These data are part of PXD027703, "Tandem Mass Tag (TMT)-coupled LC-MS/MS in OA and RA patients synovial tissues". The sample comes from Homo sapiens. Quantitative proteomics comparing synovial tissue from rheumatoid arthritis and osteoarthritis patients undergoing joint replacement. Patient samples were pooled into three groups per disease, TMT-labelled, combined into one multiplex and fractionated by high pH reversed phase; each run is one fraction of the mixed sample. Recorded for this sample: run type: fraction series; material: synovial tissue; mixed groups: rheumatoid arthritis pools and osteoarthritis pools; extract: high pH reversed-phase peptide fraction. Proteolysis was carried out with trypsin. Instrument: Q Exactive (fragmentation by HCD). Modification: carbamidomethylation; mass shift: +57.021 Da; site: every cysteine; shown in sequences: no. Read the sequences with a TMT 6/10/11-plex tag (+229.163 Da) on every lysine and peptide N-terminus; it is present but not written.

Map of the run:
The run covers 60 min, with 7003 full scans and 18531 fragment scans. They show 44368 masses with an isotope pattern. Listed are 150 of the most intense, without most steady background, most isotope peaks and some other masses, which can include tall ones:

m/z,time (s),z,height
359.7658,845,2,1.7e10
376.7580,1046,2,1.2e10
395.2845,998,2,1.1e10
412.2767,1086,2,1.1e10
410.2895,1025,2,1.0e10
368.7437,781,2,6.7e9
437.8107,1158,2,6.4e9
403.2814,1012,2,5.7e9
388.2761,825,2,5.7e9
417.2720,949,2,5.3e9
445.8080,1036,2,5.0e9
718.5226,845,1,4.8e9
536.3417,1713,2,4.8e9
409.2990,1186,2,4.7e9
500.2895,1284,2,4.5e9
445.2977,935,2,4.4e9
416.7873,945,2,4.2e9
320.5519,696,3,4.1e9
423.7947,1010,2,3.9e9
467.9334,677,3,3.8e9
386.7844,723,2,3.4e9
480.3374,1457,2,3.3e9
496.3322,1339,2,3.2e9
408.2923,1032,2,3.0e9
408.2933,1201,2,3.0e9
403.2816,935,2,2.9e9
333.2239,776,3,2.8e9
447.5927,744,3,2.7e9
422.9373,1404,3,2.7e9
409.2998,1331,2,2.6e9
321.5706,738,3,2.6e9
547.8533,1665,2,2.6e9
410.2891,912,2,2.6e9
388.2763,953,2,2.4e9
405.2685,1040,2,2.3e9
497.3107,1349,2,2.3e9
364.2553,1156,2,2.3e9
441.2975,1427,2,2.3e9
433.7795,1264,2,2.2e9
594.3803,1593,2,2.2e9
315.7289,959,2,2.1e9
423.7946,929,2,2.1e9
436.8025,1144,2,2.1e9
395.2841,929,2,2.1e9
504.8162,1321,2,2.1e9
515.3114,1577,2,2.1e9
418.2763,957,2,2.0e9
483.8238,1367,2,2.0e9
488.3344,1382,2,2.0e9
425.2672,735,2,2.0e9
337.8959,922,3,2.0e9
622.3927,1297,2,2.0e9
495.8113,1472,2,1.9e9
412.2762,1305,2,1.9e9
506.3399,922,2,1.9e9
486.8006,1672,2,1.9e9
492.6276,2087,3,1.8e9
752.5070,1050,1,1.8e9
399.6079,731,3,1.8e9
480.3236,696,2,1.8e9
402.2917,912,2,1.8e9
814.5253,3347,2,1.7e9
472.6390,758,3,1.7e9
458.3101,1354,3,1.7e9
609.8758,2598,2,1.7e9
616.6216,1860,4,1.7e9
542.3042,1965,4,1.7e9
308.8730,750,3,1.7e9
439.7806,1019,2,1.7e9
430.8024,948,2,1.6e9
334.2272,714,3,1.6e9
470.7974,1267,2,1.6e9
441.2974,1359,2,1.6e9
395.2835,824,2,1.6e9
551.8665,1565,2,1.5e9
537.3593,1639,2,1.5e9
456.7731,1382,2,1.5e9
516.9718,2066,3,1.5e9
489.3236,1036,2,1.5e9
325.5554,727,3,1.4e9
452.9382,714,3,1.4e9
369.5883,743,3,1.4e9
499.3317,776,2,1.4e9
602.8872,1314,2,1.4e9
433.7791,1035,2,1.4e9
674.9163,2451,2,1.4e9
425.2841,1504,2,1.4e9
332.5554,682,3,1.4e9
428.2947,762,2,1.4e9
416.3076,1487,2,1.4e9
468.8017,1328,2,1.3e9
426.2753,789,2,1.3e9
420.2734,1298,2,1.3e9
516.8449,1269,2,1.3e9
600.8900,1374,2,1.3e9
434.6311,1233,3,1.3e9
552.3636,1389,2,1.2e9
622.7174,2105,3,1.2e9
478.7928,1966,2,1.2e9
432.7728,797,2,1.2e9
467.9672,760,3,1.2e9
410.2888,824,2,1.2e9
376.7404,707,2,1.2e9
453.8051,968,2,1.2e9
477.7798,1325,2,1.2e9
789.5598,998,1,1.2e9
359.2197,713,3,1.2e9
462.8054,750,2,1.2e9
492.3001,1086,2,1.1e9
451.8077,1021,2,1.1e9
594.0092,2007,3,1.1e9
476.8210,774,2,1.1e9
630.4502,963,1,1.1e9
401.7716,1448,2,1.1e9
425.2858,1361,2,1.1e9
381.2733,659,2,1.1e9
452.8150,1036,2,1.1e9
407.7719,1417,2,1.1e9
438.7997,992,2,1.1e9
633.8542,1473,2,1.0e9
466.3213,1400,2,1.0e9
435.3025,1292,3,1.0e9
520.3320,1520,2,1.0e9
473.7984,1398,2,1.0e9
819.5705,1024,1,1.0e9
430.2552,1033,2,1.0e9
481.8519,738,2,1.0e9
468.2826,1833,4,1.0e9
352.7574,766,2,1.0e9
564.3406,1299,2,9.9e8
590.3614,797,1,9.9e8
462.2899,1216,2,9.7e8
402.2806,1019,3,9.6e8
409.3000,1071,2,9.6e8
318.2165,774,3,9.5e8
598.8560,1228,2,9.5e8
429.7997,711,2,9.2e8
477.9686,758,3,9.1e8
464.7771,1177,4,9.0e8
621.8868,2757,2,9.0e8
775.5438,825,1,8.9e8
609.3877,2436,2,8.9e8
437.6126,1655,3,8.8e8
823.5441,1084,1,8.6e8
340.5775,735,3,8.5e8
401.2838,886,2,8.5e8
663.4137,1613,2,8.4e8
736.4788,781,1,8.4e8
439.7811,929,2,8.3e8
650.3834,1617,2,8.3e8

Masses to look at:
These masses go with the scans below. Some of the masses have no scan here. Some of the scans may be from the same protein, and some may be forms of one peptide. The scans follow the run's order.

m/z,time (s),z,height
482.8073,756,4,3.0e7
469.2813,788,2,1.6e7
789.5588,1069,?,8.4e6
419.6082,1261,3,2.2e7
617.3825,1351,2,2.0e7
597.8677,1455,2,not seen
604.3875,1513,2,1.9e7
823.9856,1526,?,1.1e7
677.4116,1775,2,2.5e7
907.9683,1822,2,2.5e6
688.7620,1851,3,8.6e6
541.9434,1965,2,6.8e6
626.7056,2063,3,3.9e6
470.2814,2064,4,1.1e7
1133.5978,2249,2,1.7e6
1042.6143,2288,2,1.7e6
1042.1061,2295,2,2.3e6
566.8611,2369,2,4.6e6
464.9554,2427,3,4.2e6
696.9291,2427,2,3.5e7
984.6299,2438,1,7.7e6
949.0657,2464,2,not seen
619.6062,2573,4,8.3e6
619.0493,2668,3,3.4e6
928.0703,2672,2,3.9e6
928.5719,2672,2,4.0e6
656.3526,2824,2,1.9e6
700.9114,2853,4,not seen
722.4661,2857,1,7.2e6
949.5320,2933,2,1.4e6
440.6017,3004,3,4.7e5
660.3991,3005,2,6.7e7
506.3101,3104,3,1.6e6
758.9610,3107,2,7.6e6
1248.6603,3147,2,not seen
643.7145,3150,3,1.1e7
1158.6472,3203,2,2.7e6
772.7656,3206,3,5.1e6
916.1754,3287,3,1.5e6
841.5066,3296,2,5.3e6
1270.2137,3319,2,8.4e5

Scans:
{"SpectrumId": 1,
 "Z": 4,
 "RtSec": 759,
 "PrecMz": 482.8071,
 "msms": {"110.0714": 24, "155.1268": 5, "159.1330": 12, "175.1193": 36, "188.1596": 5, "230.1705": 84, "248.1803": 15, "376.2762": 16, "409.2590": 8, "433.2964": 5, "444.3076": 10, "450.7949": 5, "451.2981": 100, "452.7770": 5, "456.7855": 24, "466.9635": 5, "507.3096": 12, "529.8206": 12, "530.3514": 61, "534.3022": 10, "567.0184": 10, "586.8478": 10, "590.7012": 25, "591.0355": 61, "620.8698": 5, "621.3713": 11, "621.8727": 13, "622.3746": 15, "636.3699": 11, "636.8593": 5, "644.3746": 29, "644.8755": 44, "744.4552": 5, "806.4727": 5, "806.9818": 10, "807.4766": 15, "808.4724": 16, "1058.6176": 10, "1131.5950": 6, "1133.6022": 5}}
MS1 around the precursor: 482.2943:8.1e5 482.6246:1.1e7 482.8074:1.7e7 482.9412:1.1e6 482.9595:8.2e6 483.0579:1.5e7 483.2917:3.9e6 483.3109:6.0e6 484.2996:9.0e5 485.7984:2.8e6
Match: KTESHKPGK, probability 99%
Protein: Histone H2A type 2-B (H2AC21, Q8IUE6)
Assignments:
376.2762,y1
433.2964,y2
530.3514,y3
444.3076,y4^2
620.8698,y7^2
409.2590,b3^2
452.7770,b4^2
466.9635,b6^3
110.0714,imm. H
230.1705,tag ion

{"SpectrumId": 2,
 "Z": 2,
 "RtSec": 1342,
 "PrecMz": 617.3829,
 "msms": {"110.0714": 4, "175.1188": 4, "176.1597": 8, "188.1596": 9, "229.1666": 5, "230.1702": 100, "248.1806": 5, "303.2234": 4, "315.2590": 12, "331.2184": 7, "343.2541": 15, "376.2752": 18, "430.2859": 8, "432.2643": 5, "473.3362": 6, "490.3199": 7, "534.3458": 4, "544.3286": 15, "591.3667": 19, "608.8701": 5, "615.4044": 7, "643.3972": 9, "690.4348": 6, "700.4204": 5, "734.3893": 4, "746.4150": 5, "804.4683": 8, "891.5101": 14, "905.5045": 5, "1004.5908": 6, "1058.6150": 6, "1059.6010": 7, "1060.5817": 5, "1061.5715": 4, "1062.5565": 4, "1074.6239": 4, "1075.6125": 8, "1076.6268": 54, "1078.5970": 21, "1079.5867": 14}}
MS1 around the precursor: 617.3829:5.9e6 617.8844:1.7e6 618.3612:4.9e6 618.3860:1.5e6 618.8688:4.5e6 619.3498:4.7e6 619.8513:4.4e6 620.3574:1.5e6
Match: LSNVGGTK, probability 99%
Protein: Titin (TTN, Q8WZ42)
Assignments:
376.2752,y1
534.3458,y3
591.3667,y4
690.4348,y5
891.5101,y7
343.2541,b1
430.2859,b2
544.3286,b3
643.3972,b4
700.4204,b5
315.2590,a1
615.4044,a4
608.8701,precursor-NH3^2
230.1702,tag ion

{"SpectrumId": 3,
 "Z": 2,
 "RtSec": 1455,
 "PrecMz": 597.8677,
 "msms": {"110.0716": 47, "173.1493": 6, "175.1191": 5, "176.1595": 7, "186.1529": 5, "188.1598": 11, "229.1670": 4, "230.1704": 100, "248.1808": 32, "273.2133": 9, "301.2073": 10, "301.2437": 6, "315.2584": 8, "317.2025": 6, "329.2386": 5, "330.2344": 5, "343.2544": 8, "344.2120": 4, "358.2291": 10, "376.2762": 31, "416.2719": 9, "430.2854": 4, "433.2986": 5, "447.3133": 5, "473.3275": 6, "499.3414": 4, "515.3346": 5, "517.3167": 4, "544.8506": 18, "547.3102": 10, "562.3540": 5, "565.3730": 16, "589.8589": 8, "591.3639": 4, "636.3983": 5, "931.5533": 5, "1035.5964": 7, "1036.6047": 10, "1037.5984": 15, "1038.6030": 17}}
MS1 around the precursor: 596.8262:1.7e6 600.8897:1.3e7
Match: QFVTGGK, probability 90%
Protein: Vacuolar protein sorting-associated protein 41 homolog (VPS41, P49754)
Assignments:
376.2762,y1
433.2986,y2
591.3639,y4
358.2291,b1
416.2719,y2-NH3
330.2344,a1
230.1704,tag ion

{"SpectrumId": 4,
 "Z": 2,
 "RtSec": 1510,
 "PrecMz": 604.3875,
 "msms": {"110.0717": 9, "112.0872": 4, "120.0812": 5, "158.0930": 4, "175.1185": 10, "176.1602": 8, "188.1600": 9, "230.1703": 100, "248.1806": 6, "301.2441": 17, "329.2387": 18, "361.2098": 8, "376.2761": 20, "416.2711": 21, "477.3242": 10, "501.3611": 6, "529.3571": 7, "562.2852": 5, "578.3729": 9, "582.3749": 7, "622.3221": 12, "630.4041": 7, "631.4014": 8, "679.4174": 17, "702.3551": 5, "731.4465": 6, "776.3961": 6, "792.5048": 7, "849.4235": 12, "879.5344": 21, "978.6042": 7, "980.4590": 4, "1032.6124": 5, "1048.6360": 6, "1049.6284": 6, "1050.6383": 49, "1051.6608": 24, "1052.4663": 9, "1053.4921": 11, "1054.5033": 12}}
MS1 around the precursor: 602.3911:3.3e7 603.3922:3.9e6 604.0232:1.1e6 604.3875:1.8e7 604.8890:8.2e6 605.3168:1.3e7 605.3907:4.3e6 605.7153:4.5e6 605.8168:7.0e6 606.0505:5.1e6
Match: VSITTTK, probability 99%
Protein: Titin (TTN, Q8WZ42)
Assignments:
376.2761,y1
477.3242,y2
578.3729,y3
679.4174,y4
792.5048,y5
879.5344,y6
329.2387,b1
416.2711,b2
529.3571,b3
630.4041,b4
731.4465,b5
301.2441,a1
501.3611,a3
230.1703,tag ion

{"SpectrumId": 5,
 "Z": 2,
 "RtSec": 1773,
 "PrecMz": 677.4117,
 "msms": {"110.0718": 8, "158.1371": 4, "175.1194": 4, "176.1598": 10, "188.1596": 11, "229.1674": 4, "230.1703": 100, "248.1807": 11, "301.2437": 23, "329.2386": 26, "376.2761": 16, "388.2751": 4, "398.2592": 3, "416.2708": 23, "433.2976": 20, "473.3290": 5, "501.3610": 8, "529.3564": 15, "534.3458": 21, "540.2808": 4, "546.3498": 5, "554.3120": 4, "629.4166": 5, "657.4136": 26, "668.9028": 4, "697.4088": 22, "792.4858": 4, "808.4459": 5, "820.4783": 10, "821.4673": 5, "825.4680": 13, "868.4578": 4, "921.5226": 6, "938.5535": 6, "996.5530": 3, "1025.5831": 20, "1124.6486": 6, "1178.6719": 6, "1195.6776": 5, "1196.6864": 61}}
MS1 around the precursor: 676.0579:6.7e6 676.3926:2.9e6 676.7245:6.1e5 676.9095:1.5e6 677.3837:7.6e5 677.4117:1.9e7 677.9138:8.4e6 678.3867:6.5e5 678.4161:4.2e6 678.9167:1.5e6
Match: VSLQYTGK, probability 99%
Protein: Titin (TTN, Q8WZ42)
Assignments:
376.2761,y1
433.2976,y2
534.3458,y3
697.4088,y4
825.4680,y5
938.5535,y6
1025.5831,y7
329.2386,b1
416.2708,b2
529.3564,b3
657.4136,b4
820.4783,b5
921.5226,b6
808.4459,y5-NH3
398.2592,b2-H2O
301.2437,a1
388.2751,a2
501.3610,a3
629.4166,a4
792.4858,a5
668.9028,precursor-NH3^2
230.1703,tag ion

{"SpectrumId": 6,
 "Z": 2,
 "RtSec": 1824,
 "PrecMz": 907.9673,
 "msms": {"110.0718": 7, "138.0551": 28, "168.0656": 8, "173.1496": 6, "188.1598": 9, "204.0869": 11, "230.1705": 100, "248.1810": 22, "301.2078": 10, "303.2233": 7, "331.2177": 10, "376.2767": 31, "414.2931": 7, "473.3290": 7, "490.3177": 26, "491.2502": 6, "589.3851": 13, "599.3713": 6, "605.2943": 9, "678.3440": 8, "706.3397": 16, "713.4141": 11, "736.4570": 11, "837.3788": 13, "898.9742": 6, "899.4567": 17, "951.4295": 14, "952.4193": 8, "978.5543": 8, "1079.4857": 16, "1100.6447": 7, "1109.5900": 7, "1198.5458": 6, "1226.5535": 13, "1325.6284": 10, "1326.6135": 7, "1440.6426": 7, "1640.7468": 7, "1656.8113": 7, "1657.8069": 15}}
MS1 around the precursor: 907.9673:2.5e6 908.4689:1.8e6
Match: TCNTMNQFVNK, probability 99%
Protein: COP9 signalosome complex subunit 6 (COPS6, Q7L5N1)
Assignments:
376.2767,y1
490.3177,y2
589.3851,y3
736.4570,y4
978.5543,y6
1109.5900,y7
331.2177,b1
491.2502,b2
605.2943,b3
706.3397,b4
837.3788,b5
951.4295,b6
1079.4857,b7
1226.5535,b8
1325.6284,b9
303.2233,a1
678.3440,a4
898.9742,precursor-H2O^2
899.4567,precursor-NH3^2
230.1705,tag ion

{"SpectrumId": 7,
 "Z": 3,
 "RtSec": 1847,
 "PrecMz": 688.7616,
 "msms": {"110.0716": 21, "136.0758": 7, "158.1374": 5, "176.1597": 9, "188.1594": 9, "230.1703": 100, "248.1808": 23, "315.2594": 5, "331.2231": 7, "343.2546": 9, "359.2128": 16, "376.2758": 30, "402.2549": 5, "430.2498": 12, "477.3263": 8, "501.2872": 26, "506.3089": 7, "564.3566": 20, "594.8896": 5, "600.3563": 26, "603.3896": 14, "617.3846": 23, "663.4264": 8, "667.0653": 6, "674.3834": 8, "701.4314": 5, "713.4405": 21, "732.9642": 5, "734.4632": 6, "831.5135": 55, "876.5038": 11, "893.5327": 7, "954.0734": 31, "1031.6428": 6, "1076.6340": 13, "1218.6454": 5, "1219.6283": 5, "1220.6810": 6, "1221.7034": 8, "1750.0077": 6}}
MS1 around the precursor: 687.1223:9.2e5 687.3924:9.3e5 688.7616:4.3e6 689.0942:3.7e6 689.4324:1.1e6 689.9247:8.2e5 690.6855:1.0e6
Match: EAAVLYKPAVSTK, probability 99%
Protein: Titin (TTN, Q8WZ42)
Assignments:
376.2758,y1
477.3263,y2
564.3566,y3
663.4264,y4
734.4632,y5
831.5135,y6
594.8896,y7^2
732.9642,y9^2
359.2128,b1
430.2498,b2
501.2872,b3
600.3563,b4
713.4405,b5
876.5038,b6
617.3846,b7^2
701.4314,b9^2
402.2549,a2
136.0758,imm. Y
230.1703,tag ion

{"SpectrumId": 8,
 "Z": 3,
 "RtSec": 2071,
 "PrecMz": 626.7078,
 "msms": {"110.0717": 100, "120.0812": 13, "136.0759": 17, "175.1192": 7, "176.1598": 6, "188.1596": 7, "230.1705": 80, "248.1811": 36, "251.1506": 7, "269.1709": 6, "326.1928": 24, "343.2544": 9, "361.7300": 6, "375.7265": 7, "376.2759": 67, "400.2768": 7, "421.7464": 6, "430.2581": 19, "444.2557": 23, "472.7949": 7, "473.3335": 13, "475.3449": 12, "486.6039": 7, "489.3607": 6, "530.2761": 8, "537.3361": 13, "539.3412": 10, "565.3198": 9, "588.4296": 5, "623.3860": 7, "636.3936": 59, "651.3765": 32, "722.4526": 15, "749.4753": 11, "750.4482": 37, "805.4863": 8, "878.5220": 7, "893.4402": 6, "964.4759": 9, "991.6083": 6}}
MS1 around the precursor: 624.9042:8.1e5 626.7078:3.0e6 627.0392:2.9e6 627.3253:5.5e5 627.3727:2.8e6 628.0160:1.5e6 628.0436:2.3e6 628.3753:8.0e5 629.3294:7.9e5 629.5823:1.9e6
Match: IGHNVHLELPYK, probability 99%
Protein: Titin (TTN, Q8WZ42)
Assignments:
376.2759,y1
539.3412,y2
636.3936,y3
749.4753,y4
878.5220,y5
991.6083,y6
343.2544,b1
400.2768,b2
537.3361,b3
269.1709,b3^2
651.3765,b4
326.1928,b4^2
750.4482,b5
375.7265,b5^2
444.2557,b6^2
565.3198,b8^2
623.3860,a4
722.4526,a5
251.1506,int(HL)
110.0717,imm. H
136.0759,imm. Y
230.1705,tag ion

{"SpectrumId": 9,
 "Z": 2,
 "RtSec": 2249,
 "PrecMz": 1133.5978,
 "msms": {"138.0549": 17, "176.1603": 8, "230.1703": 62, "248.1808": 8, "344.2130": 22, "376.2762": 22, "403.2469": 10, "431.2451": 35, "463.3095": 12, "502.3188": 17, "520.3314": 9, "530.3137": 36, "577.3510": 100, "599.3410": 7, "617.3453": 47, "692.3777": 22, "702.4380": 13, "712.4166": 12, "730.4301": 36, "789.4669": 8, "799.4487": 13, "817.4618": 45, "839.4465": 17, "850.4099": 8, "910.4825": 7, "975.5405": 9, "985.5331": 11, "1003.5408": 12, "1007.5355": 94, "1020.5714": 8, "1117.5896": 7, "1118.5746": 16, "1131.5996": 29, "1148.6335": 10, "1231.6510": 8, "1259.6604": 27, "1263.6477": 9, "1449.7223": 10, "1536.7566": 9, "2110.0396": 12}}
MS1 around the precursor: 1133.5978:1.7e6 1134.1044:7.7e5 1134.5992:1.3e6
Match: NSVSLSWQQPAFDGGSK, probability 99%
Protein: Titin (TTN, Q8WZ42)
Assignments:
376.2762,y1
463.3095,y2
520.3314,y3
577.3510,y4
692.3777,y5
839.4465,y6
910.4825,y7
1007.5355,y8
1263.6477,y10
1449.7223,y11
1536.7566,y12
344.2130,b1
431.2451,b2
530.3137,b3
617.3453,b4
730.4301,b5
817.4618,b6
1003.5408,b7
1131.5996,b8
1259.6604,b9
1117.5896,y9-H2O
1118.5746,y9-NH3
599.3410,b4-H2O
712.4166,b5-H2O
799.4487,b6-H2O
985.5331,b7-H2O
403.2469,a2
502.3188,a3
702.4380,a5
789.4669,a6
975.5405,a7
230.1703,tag ion

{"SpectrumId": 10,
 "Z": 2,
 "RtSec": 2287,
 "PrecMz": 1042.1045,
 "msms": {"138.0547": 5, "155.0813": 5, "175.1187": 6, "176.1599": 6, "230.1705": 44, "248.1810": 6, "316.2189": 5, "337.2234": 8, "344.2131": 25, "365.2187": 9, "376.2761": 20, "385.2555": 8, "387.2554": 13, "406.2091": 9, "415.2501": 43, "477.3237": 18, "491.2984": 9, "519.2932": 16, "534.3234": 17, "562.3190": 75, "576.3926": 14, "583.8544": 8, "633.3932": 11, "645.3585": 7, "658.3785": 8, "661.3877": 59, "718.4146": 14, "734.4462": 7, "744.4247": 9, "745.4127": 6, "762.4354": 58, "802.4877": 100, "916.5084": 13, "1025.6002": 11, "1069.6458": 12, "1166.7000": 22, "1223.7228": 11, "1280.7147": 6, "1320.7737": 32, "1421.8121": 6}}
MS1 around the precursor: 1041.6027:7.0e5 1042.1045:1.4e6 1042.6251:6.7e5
Match: NAFVTPGPPGIPEVTK picked at isotope +1, probability 99%
Protein: Titin (TTN, Q8WZ42)
Assignments:
376.2761,y1
477.3237,y2
576.3926,y3
802.4877,y5
1069.6458,y8
1166.7000,y9
583.8544,y9^2
1223.7228,y10
1320.7737,y11
1421.8121,y12
344.2131,b1
415.2501,b2
562.3190,b3
661.3877,b4
762.4354,b5
916.5084,b7
1280.7147,b11
744.4247,b5-H2O
745.4127,b5-NH3
316.2189,a1
387.2554,a2
534.3234,a3
633.3932,a4
155.0813,int(PG)
365.2187,int(PPGI)
406.2091,int(PGPPG)
519.2932,int(PGPPGI)
230.1705,tag ion

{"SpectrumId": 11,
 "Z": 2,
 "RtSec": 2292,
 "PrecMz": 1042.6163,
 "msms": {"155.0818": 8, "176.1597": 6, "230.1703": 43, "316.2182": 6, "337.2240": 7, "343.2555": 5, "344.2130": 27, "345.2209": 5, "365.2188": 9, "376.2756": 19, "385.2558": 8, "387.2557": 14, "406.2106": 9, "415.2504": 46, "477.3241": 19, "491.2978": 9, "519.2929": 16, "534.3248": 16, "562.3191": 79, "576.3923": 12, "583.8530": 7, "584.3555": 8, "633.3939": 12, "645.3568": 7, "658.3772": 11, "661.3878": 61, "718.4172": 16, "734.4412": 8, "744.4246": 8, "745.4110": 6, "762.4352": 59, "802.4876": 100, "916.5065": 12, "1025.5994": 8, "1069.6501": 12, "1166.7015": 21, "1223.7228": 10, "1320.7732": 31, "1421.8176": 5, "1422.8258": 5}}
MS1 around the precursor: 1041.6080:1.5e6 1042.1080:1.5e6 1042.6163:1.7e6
Match: NAFVTPGPPGIPEVTK picked at isotope +2, probability 90%
Protein: Titin (TTN, Q8WZ42)
Assignments:
376.2756,y1
477.3241,y2
576.3923,y3
802.4876,y5
1069.6501,y8
1166.7015,y9
583.8530,y9^2
1223.7228,y10
1320.7732,y11
1421.8176,y12
344.2130,b1
415.2504,b2
562.3191,b3
661.3878,b4
762.4352,b5
916.5065,b7
744.4246,b5-H2O
745.4110,b5-NH3
316.2182,a1
387.2557,a2
534.3248,a3
633.3939,a4
734.4412,a5
155.0818,int(PG)
365.2188,int(PPGI)
406.2106,int(PGPPG)
519.2929,int(PGPPGI)
230.1703,tag ion
584.3555,y9^2 13C
1422.8258,y12 13C

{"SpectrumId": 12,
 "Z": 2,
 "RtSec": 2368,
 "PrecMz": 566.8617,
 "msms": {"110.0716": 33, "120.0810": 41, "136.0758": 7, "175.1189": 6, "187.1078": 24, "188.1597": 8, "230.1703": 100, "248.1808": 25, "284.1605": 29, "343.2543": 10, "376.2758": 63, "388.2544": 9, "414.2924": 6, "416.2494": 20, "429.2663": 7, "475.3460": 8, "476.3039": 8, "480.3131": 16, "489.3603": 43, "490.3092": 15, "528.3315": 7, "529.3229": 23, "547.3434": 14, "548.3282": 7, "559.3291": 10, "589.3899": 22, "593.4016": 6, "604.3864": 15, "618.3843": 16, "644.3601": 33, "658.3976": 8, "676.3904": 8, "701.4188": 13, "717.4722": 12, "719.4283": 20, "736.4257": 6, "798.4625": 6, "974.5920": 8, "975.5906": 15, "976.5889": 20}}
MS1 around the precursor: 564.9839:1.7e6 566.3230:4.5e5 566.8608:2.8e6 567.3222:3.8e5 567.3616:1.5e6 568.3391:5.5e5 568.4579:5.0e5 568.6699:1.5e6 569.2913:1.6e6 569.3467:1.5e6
Match: AITQGGK, probability 80%; or GGALDIK picked at isotope +1, probability 5%; or anything else, probability 15%
The fragments do not clearly separate these candidates.
Protein: Titin (TTN, Q8WZ42), if the peptide is right
Assignments, assuming the first:
376.2758,y1
618.3843,y4
719.4283,y5
414.2924,b2
701.4188,y5-H2O
230.1703,tag ion

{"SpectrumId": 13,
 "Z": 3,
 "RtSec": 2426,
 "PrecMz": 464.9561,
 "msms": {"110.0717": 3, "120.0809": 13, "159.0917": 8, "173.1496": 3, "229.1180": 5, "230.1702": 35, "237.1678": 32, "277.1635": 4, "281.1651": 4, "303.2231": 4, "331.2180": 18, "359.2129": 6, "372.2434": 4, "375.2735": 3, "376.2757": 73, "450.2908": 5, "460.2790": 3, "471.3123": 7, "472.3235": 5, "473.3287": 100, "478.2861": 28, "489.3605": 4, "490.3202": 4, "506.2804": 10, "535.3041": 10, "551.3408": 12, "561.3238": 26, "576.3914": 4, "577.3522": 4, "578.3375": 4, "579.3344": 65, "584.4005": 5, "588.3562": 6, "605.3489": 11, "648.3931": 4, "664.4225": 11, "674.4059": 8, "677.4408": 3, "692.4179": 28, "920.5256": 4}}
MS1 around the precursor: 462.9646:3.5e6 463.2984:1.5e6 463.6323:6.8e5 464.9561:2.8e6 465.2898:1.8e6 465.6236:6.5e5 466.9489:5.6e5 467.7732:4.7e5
Match: TFTLLDPK, probability 99%
Protein: N-acetylmuramoyl-L-alanine amidase (PGLYRP2, Q96PD5)
Assignments:
376.2757,y1
473.3287,y2
237.1678,y2^2
588.3562,y3
331.2180,b1
478.2861,b2
579.3344,b3
692.4179,b4
920.5256,b6
460.2790,b2-H2O
561.3238,b3-H2O
674.4059,b4-H2O
303.2231,a1
450.2908,a2
551.3408,a3
664.4225,a4
229.1180,int(LD)
120.0809,imm. F
230.1702,tag ion

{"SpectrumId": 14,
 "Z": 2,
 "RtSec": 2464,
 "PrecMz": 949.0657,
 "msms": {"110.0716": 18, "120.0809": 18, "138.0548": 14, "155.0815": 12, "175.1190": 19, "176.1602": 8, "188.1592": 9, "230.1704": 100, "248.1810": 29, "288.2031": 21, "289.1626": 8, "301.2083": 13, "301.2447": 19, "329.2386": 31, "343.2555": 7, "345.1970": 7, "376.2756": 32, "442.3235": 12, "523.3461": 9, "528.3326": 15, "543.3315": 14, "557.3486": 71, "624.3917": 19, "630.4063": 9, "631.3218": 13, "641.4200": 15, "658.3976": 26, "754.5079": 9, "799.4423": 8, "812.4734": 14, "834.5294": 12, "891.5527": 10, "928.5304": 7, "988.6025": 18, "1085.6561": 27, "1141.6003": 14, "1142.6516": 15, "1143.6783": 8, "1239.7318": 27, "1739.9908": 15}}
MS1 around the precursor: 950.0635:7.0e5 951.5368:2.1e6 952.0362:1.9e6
Match: VLDTPGPPGPITFK, probability 99%
Protein: Titin (TTN, Q8WZ42)
Assignments:
376.2756,y1
523.3461,y2
624.3917,y3
834.5294,y5
891.5527,y6
988.6025,y7
1085.6561,y8
543.3315,y8^2
1239.7318,y10
329.2386,b1
442.3235,b2
557.3486,b3
658.3976,b4
812.4734,b6
1142.6516,b10-H2O
301.2447,a1
630.4063,a4
155.0815,int(PG)
120.0809,imm. F
230.1704,tag ion

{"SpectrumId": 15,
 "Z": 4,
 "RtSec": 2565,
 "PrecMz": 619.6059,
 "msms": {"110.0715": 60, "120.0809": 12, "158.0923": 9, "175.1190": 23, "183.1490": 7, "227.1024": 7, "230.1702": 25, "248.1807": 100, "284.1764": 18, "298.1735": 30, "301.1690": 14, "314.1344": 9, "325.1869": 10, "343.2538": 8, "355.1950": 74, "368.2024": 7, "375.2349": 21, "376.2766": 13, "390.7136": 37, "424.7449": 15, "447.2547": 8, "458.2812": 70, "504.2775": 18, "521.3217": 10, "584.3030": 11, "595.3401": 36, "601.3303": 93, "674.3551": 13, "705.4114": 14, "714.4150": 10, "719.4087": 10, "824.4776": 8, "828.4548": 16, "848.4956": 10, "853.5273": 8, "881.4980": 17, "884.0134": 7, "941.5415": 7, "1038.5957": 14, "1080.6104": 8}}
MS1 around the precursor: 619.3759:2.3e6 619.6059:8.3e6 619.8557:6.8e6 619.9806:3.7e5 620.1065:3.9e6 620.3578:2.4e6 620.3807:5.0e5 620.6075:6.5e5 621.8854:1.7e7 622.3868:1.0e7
Match: not identified

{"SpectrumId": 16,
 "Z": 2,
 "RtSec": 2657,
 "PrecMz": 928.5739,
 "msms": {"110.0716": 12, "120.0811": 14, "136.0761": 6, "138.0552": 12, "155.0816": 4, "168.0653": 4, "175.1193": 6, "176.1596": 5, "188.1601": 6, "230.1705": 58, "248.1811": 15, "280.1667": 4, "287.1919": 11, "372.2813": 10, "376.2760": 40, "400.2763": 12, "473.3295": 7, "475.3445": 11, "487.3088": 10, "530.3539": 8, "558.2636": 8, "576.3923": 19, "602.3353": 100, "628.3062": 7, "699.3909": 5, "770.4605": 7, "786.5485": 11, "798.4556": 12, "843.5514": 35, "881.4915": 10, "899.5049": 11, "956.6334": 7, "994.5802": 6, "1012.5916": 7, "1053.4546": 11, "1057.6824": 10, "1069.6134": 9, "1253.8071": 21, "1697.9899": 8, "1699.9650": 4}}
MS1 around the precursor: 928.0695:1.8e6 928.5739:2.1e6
Match: GLSDPVTIGPITVK picked at isotope +1, probability 99%
Protein: Titin (TTN, Q8WZ42)
Assignments:
376.2760,y1
475.3445,y2
576.3923,y3
843.5514,y6
956.6334,y7
1057.6824,y8
1253.8071,y10
287.1919,b1
400.2763,b2
487.3088,b3
602.3353,b4
699.3909,b5
798.4556,b6
899.5049,b7
1012.5916,b8
1069.6134,b9
881.4915,b7-H2O
994.5802,b8-H2O
372.2813,a2
770.4605,a6
155.0816,int(GP)
230.1705,tag ion

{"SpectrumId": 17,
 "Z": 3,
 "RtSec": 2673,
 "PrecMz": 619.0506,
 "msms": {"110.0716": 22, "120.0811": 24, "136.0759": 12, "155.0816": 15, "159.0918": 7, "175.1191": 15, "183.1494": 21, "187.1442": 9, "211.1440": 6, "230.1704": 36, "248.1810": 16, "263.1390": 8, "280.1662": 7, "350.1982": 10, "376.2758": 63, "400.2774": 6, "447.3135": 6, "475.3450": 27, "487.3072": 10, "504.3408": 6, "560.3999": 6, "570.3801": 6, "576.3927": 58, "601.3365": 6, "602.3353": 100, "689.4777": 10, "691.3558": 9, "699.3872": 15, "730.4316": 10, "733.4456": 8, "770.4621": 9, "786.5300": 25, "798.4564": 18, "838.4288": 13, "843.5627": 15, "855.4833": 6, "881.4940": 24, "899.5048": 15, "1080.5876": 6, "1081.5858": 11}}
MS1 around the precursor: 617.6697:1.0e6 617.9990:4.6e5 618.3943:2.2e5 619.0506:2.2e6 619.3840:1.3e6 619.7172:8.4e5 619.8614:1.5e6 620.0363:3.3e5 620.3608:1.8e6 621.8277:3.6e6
Match: GLSDPVTIGPITVK, probability 99%
Protein: Titin (TTN, Q8WZ42)
Assignments:
376.2758,y1
475.3450,y2
576.3927,y3
689.4777,y4
786.5300,y5
400.2774,b2
487.3072,b3
602.3353,b4
699.3872,b5
798.4564,b6
899.5048,b7
881.4940,b7-H2O
770.4621,a6
155.0816,int(GP)
183.1494,int(PI-CO)
211.1440,int(PI)
230.1704,tag ion

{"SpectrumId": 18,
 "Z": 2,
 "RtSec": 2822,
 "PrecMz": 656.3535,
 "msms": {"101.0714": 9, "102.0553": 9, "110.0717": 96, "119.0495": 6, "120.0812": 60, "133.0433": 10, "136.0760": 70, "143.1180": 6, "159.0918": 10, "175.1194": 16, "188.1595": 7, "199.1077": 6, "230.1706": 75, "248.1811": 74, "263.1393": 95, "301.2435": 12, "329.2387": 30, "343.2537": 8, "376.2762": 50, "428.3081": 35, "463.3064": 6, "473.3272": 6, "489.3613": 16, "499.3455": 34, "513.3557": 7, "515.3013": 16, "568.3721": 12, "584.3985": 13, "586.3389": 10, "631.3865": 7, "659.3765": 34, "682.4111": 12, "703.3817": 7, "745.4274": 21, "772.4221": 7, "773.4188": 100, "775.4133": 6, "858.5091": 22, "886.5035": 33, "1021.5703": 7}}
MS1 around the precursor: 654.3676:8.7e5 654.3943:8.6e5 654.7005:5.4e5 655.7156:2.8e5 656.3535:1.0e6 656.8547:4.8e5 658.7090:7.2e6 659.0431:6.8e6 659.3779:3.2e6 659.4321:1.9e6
Match: unidentified

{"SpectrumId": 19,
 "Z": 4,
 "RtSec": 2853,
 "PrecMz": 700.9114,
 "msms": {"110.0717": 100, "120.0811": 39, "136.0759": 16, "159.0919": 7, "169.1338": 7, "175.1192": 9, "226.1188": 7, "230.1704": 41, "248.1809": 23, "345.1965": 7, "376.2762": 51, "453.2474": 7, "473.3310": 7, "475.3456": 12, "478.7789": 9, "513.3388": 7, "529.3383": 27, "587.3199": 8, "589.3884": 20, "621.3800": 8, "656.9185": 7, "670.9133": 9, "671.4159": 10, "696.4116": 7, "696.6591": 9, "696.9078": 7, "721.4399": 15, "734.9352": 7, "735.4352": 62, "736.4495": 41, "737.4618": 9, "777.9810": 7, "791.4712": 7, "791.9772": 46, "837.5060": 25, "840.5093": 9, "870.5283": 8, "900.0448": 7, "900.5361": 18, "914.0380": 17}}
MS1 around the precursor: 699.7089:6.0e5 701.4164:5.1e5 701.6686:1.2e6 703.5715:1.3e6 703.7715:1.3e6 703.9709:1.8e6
Match: DIEIKPSVELPFHTFNVK, probability 99%
Protein: Titin (TTN, Q8WZ42)
Assignments:
376.2762,y1
475.3456,y2
589.3884,y3
736.4495,y4
837.5060,y5
345.1965,b1
587.3199,b3
529.3383,b5^2
621.3800,b7^2
670.9133,b8^2
735.4352,b9^2
791.9772,b10^2
840.5093,b11^2
914.0380,b12^2
478.7789,y6-H2O^2
696.4116,precursor-H2O^4
696.6591,precursor-NH3^4
110.0717,imm. H
120.0811,imm. F
230.1704,tag ion
671.4159,b8^2 13C
696.9078,precursor-NH3^4 13C

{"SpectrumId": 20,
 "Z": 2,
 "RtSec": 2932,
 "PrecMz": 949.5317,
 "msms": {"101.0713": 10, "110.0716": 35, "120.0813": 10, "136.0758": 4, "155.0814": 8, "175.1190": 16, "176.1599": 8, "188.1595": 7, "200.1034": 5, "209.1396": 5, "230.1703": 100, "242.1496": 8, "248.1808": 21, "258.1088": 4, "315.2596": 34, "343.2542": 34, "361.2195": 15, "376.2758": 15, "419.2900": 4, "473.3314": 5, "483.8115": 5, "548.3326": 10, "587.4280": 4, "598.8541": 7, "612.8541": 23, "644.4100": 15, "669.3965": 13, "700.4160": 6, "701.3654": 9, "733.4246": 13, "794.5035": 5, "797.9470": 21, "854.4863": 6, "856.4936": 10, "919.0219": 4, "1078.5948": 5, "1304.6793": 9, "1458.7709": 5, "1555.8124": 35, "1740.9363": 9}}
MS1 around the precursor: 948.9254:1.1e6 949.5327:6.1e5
Match: IPGPPETLQIFDVSR, probability 99%
Protein: Titin (TTN, Q8WZ42)
Assignments:
175.1190,y1
361.2195,y3
1078.5948,y9
1304.6793,y11
701.3654,y12^2
1458.7709,y13
1555.8124,y14
343.2542,b1
315.2596,a1
101.0713,imm. Q
120.0813,imm. F
230.1703,tag ion

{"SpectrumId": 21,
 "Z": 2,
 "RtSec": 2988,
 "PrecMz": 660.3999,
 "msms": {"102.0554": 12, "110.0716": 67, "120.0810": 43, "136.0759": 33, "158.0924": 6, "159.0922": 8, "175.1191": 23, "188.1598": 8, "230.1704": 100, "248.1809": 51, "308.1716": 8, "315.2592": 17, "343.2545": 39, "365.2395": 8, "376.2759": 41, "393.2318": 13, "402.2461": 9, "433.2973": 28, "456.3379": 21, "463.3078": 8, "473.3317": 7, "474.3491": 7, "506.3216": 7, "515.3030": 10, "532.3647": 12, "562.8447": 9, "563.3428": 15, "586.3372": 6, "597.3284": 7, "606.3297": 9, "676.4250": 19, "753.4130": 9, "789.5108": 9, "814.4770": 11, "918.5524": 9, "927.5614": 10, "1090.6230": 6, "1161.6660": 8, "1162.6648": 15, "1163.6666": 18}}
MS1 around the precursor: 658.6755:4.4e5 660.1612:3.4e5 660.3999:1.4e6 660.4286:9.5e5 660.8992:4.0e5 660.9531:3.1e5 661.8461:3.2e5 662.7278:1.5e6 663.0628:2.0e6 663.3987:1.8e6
Match: YLGLLENLR, probability 99%
Protein: Unconventional myosin-Ic (MYO1C, O00159)
Assignments:
175.1191,y1
402.2461,y3
814.4770,y7
927.5614,y8
393.2318,b1
506.3216,b2
563.3428,b3
676.4250,b4
789.5108,b5
918.5524,b6
158.0924,y1-NH3
365.2395,a1
102.0554,imm. E
136.0759,imm. Y
230.1704,tag ion

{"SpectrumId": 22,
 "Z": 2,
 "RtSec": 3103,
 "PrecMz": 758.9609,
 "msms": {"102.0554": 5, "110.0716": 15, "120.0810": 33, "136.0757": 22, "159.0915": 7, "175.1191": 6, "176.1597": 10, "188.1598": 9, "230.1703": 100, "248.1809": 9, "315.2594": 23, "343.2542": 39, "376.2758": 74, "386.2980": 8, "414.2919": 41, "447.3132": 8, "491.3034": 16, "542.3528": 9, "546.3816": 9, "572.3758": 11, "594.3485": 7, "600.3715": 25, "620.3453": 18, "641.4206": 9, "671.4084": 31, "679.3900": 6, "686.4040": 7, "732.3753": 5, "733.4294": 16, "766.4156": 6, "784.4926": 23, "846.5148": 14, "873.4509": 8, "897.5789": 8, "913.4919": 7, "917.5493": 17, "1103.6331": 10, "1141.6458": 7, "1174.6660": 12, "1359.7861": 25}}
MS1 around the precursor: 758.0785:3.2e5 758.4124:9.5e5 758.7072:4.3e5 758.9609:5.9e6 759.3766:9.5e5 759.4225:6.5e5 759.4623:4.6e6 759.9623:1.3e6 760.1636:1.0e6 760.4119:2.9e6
Match: LAWALIEDK, probability 99%
Protein: Titin (TTN, Q8WZ42)
Assignments:
376.2758,y1
491.3034,y2
620.3453,y3
733.4294,y4
846.5148,y5
917.5493,y6
1103.6331,y7
1174.6660,y8
343.2542,b1
414.2919,b2
600.3715,b3
671.4084,b4
784.4926,b5
897.5789,b6
1141.6458,b8
315.2594,a1
386.2980,a2
572.3758,a3
102.0554,imm. E
159.0915,imm. W
230.1703,tag ion

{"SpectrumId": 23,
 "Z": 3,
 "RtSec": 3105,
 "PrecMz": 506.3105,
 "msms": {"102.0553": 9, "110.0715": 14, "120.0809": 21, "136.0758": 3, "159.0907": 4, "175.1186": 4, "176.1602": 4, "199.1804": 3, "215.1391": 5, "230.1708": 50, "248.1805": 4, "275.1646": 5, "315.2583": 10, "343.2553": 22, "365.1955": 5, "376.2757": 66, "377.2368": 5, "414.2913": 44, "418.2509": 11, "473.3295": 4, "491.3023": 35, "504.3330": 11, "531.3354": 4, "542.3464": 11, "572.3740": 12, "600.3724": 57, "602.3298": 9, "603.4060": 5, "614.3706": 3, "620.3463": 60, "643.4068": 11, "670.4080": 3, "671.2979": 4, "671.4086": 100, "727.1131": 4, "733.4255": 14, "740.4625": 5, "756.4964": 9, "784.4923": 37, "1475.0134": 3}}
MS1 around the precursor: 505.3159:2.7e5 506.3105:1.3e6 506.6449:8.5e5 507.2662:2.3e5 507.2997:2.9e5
Same neutral mass as scan 22, in a different charge state and at about the same time. The peaks in common include scan 22's b2, b3, b4, b5, y1, y2, y3 and y4.
Match: LAWALIEDK, probability 99%
Protein: Titin (TTN, Q8WZ42)
Assignments:
376.2757,y1
491.3023,y2
620.3463,y3
733.4255,y4
343.2553,b1
414.2913,b2
600.3724,b3
671.4086,b4
784.4923,b5
602.3298,y3-H2O
315.2583,a1
572.3740,a3
756.4964,a5
102.0553,imm. E
159.0907,imm. W
230.1708,tag ion

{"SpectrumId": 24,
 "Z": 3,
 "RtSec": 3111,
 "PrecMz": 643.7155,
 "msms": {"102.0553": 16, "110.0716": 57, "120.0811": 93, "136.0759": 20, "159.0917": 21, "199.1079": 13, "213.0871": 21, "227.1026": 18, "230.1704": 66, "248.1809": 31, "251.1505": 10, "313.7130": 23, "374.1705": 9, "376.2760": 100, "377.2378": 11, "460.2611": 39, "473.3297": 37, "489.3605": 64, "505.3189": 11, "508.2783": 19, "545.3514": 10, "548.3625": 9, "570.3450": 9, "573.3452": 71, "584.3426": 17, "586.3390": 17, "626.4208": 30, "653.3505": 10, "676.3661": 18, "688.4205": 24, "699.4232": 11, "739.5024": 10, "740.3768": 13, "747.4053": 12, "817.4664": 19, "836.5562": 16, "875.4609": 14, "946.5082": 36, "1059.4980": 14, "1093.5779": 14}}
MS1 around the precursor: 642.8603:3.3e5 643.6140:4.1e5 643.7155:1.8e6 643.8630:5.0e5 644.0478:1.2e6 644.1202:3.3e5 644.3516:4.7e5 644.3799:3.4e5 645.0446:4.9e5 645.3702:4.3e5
Match: TEIPFEFPLHLK, probability 99%
Protein: Vacuolar protein sorting-associated protein 26C (VPS26C, O14972)
Assignments:
376.2760,y1
489.3605,y2
626.4208,y3
313.7130,y3^2
739.5024,y4
836.5562,y5
460.2611,b2
573.3452,b3
817.4664,b5
946.5082,b6
1093.5779,b7
545.3514,a3
251.1505,int(LH)
374.1705,int(PFE)
102.0553,imm. E
110.0716,imm. H
120.0811,imm. F
230.1704,tag ion

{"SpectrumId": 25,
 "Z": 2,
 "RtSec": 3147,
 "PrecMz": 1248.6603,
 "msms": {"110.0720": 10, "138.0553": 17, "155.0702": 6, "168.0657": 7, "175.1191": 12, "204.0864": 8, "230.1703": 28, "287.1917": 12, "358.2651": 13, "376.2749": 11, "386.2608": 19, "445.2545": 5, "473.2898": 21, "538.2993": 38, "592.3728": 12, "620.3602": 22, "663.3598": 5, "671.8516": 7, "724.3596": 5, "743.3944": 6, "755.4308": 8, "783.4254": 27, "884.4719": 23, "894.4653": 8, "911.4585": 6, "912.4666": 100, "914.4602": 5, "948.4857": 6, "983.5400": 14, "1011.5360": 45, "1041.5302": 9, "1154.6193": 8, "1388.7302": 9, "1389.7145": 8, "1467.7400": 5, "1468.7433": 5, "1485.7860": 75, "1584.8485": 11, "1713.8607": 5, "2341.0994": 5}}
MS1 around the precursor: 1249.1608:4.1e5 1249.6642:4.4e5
Match: GVSFYEVPPHLFAVADTVYR, probability 99%
Protein: Unconventional myosin-Ic (MYO1C, O00159)
Assignments:
175.1191,y1
538.2993,y4
724.3596,y6
894.4653,y8
1041.5302,y9
1154.6193,y10
1388.7302,y12
1485.7860,y13
743.3944,y13^2
1584.8485,y14
287.1917,b1
386.2608,b2
473.2898,b3
620.3602,b4
783.4254,b5
912.4666,b6
1011.5360,b7
671.8516,b10^2
1468.7433,y13-NH3
358.2651,a2
755.4308,a5
884.4719,a6
983.5400,a7
445.2545,int(PPHL)
663.3598,int(PPHLFA)
110.0720,imm. H
230.1703,tag ion

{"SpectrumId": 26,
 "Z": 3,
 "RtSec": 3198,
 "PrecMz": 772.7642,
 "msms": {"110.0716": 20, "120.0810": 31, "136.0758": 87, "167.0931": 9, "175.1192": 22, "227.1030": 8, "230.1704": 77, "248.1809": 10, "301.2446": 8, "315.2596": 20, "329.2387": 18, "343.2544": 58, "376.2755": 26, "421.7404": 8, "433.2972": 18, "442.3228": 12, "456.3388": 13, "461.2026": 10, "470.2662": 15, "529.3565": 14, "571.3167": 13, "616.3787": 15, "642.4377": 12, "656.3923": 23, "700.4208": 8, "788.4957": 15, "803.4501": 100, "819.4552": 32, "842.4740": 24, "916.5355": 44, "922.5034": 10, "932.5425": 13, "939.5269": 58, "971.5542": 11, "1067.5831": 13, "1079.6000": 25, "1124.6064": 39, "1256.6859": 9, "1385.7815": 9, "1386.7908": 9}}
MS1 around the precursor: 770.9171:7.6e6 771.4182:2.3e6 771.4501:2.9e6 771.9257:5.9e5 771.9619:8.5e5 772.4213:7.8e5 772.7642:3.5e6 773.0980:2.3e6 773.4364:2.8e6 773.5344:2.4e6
Match: IPFTDIYIGGAPPEILQSR, probability 99%
Protein: Laminin subunit alpha-4 (LAMA4, Q16363)
Assignments:
175.1192,y1
616.3787,y5
842.4740,y7
421.7404,y7^2
939.5269,y8
470.2662,y8^2
1067.5831,y10
1124.6064,y11
343.2544,b1
803.4501,b5
916.5355,b6
1079.6000,b7
922.5034,y8-NH3
315.2596,a1
227.1030,int(PE)
461.2026,int(PFTD)
120.0810,imm. F
136.0758,imm. Y
230.1704,tag ion

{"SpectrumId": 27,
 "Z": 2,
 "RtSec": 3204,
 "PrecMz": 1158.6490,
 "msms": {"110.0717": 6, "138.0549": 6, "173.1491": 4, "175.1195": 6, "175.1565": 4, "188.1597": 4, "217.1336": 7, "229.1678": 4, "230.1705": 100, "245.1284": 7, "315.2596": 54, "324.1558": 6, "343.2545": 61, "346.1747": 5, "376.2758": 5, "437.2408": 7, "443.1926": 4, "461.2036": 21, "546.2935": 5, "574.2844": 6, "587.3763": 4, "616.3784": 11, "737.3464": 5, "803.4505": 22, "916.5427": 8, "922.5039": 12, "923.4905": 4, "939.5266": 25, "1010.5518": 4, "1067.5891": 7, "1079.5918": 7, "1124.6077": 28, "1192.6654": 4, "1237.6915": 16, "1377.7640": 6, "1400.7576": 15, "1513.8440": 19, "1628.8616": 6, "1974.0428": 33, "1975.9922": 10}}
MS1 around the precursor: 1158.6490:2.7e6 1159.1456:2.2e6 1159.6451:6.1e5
The same neutral mass as scan 26, in a different charge state and at about the same time. Shared peaks include that scan's b5, b6, b7, y1, y5, y8, y10 and y11.
Match: IPFTDIYIGGAPPEILQSR, probability 99%
Protein: Laminin subunit alpha-4 (LAMA4, Q16363)
Assignments:
175.1195,y1
616.3784,y5
939.5266,y8
1067.5891,y10
1124.6077,y11
1237.6915,y12
1400.7576,y13
1513.8440,y14
1628.8616,y15
1974.0428,y18
343.2545,b1
587.3763,b3
803.4505,b5
916.5427,b6
1079.5918,b7
1377.7640,b11
245.1284,y2-NH3
922.5039,y8-NH3
315.2596,a1
324.1558,int(PPE)
346.1747,int(PFT)
437.2408,int(PPEI)
461.2036,int(PFTD)
574.2844,int(PFTDI)
737.3464,int(PFTDIY)
230.1705,tag ion

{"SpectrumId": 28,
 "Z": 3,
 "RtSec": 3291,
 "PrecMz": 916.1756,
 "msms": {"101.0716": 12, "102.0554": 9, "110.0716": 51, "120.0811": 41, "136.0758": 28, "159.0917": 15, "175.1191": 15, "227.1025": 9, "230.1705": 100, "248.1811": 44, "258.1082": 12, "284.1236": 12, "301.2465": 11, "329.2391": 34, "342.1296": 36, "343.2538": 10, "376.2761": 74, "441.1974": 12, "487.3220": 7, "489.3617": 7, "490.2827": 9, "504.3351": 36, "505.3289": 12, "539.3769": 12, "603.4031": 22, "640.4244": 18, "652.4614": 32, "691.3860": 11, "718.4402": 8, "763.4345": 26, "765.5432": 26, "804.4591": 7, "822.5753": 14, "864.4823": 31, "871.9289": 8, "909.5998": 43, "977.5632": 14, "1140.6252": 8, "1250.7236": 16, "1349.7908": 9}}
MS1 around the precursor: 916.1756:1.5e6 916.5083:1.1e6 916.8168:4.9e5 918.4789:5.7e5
Match: VPLILGSPEDVQEYLTCVQK, probability 99%
Protein: Fructose-1,6-bisphosphatase isozyme 2 (FBP2, O00757)
Assignments:
376.2761,y1
504.3351,y2
603.4031,y3
763.4345,y4
864.4823,y5
977.5632,y6
1140.6252,y7
329.2391,b1
539.3769,b3
652.4614,b4
765.5432,b5
909.5998,b7
1250.7236,b10
1349.7908,b11
301.2465,a1
227.1025,int(PE)
258.1082,int(QE)
342.1296,int(PED)
441.1974,int(PEDV)
101.0716,imm. Q
102.0554,imm. E
136.0758,imm. Y
230.1705,tag ion

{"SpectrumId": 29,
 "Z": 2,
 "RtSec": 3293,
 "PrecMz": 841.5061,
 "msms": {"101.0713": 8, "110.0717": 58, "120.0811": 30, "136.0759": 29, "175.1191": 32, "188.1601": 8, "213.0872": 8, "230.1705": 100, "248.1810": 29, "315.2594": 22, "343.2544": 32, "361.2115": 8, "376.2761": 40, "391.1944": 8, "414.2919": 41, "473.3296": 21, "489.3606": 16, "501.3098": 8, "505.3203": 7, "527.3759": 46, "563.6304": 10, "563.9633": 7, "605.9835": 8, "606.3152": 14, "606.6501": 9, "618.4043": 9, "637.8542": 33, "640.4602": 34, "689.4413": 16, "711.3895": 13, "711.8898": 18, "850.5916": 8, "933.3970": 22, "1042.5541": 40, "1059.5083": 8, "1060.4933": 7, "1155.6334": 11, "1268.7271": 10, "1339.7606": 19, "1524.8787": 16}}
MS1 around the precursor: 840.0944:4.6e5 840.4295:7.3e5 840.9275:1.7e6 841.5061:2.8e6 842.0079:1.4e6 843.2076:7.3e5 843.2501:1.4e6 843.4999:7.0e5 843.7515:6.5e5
Match: IALLPLLQAETDR, probability 99%
Protein: NADH dehydrogenase [ubiquinone] 1 alpha subcomplex subunit 13 (NDUFA13, Q9P0J0)
Assignments:
175.1191,y1
391.1944,y3
1042.5541,y9
1155.6334,y10
1268.7271,y11
1339.7606,y12
343.2544,b1
414.2919,b2
527.3759,b3
640.4602,b4
850.5916,b6
315.2594,a1
101.0713,imm. Q
230.1705,tag ion

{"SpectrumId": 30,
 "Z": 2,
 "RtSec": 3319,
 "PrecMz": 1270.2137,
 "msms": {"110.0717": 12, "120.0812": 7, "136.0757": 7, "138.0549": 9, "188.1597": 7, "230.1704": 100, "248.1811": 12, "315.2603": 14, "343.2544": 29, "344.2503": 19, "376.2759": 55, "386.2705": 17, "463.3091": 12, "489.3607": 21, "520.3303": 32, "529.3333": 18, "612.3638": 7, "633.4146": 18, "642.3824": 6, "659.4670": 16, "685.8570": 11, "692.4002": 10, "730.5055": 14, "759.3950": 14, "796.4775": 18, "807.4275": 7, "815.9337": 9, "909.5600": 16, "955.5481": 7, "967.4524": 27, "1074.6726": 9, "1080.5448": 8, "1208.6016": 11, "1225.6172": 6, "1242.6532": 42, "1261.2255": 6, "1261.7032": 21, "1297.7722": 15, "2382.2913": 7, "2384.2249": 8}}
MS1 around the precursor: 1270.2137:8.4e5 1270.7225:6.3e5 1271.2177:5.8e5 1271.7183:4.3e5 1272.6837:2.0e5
Match: RPELTETADQFILYLGSK, probability 99%
Protein: Laminin subunit alpha-4 (LAMA4, Q16363)
Assignments:
376.2759,y1
463.3091,y2
520.3303,y3
633.4146,y4
796.4775,y5
909.5600,y6
1297.7722,y9
386.2705,b1
612.3638,b3
955.5481,b6
1242.6532,b9
685.8570,b10^2
759.3950,b11^2
815.9337,b12^2
1225.6172,b9-NH3
807.4275,b12-NH3^2
1261.7032,precursor-NH3^2
120.0812,imm. F
136.0757,imm. Y
230.1704,tag ion

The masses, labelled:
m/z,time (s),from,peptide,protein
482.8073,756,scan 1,KTESHKPGK,H2AC21
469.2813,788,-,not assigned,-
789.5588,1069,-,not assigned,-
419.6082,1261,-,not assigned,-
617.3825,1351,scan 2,LSNVGGTK,TTN
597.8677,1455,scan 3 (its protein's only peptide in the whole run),QFVTGGK,VPS41 (rests on one peptide)
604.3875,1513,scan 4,VSITTTK,TTN
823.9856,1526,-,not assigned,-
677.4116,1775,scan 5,VSLQYTGK,TTN
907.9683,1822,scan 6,TCNTMNQFVNK,COPS6
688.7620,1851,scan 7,EAAVLYKPAVSTK,TTN
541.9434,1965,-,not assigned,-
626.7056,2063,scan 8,IGHNVHLELPYK,TTN
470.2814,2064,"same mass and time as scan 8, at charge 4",IGHNVHLELPYK,TTN
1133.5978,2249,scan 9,NSVSLSWQQPAFDGGSK,TTN
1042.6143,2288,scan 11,NAFVTPGPPGIPEVTK picked at isotope +2,TTN
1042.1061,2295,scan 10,NAFVTPGPPGIPEVTK picked at isotope +1,TTN
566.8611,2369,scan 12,AITQGGK (uncertain),"TTN, if the peptide is right"
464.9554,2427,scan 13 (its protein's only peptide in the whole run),TFTLLDPK,PGLYRP2 (rests on one peptide)
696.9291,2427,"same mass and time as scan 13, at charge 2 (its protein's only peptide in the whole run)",TFTLLDPK,PGLYRP2 (rests on one peptide)
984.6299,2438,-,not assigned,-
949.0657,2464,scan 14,VLDTPGPPGPITFK,TTN
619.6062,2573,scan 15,not assigned,-
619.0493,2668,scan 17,GLSDPVTIGPITVK,TTN
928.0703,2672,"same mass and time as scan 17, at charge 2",GLSDPVTIGPITVK,TTN
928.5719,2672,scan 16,GLSDPVTIGPITVK picked at isotope +1,TTN
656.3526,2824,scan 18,not assigned,-
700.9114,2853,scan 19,DIEIKPSVELPFHTFNVK,TTN
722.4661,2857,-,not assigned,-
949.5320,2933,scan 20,IPGPPETLQIFDVSR,TTN
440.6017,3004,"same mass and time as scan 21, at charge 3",YLGLLENLR,MYO1C
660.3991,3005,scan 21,YLGLLENLR,MYO1C
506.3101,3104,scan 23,LAWALIEDK,TTN
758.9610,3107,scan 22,LAWALIEDK,TTN
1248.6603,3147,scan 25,GVSFYEVPPHLFAVADTVYR,MYO1C
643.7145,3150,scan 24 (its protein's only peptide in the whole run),TEIPFEFPLHLK,VPS26C (rests on one peptide)
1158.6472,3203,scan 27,IPFTDIYIGGAPPEILQSR,LAMA4
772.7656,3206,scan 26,IPFTDIYIGGAPPEILQSR,LAMA4
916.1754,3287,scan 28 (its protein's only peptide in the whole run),VPLILGSPEDVQEYLTCVQK,FBP2 (rests on one peptide)
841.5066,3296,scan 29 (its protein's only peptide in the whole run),IALLPLLQAETDR,NDUFA13 (rests on one peptide)
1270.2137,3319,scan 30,RPELTETADQFILYLGSK,LAMA4

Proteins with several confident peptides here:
- Scans 2, 4, 5, 7, 8, 9, 10, 11, 14, 16, 17, 19, 20, 22 and 23: 12 peptides of Titin (TTN, Q8WZ42). These scans cover residues 25710-25717, 26317-26334, 27709-27725, 27988-28003, 28469-28482, 28504-28515, 29024-29032, 29372-29385, 29621-29627, 30021-30028, 30858-30872 and 32864-32876 of its 34350 residues. Scan 12 may belong here too.
- Scans 21 and 25: 2 peptides of Unconventional myosin-Ic (MYO1C, O00159). These scans cover residues 106-125 and 648-656 of its 1063 residues.
- Scans 26, 27 and 30: 2 peptides of Laminin subunit alpha-4 (LAMA4, Q16363). These scans cover residues 871-888 and 1168-1186 of its 1823 residues.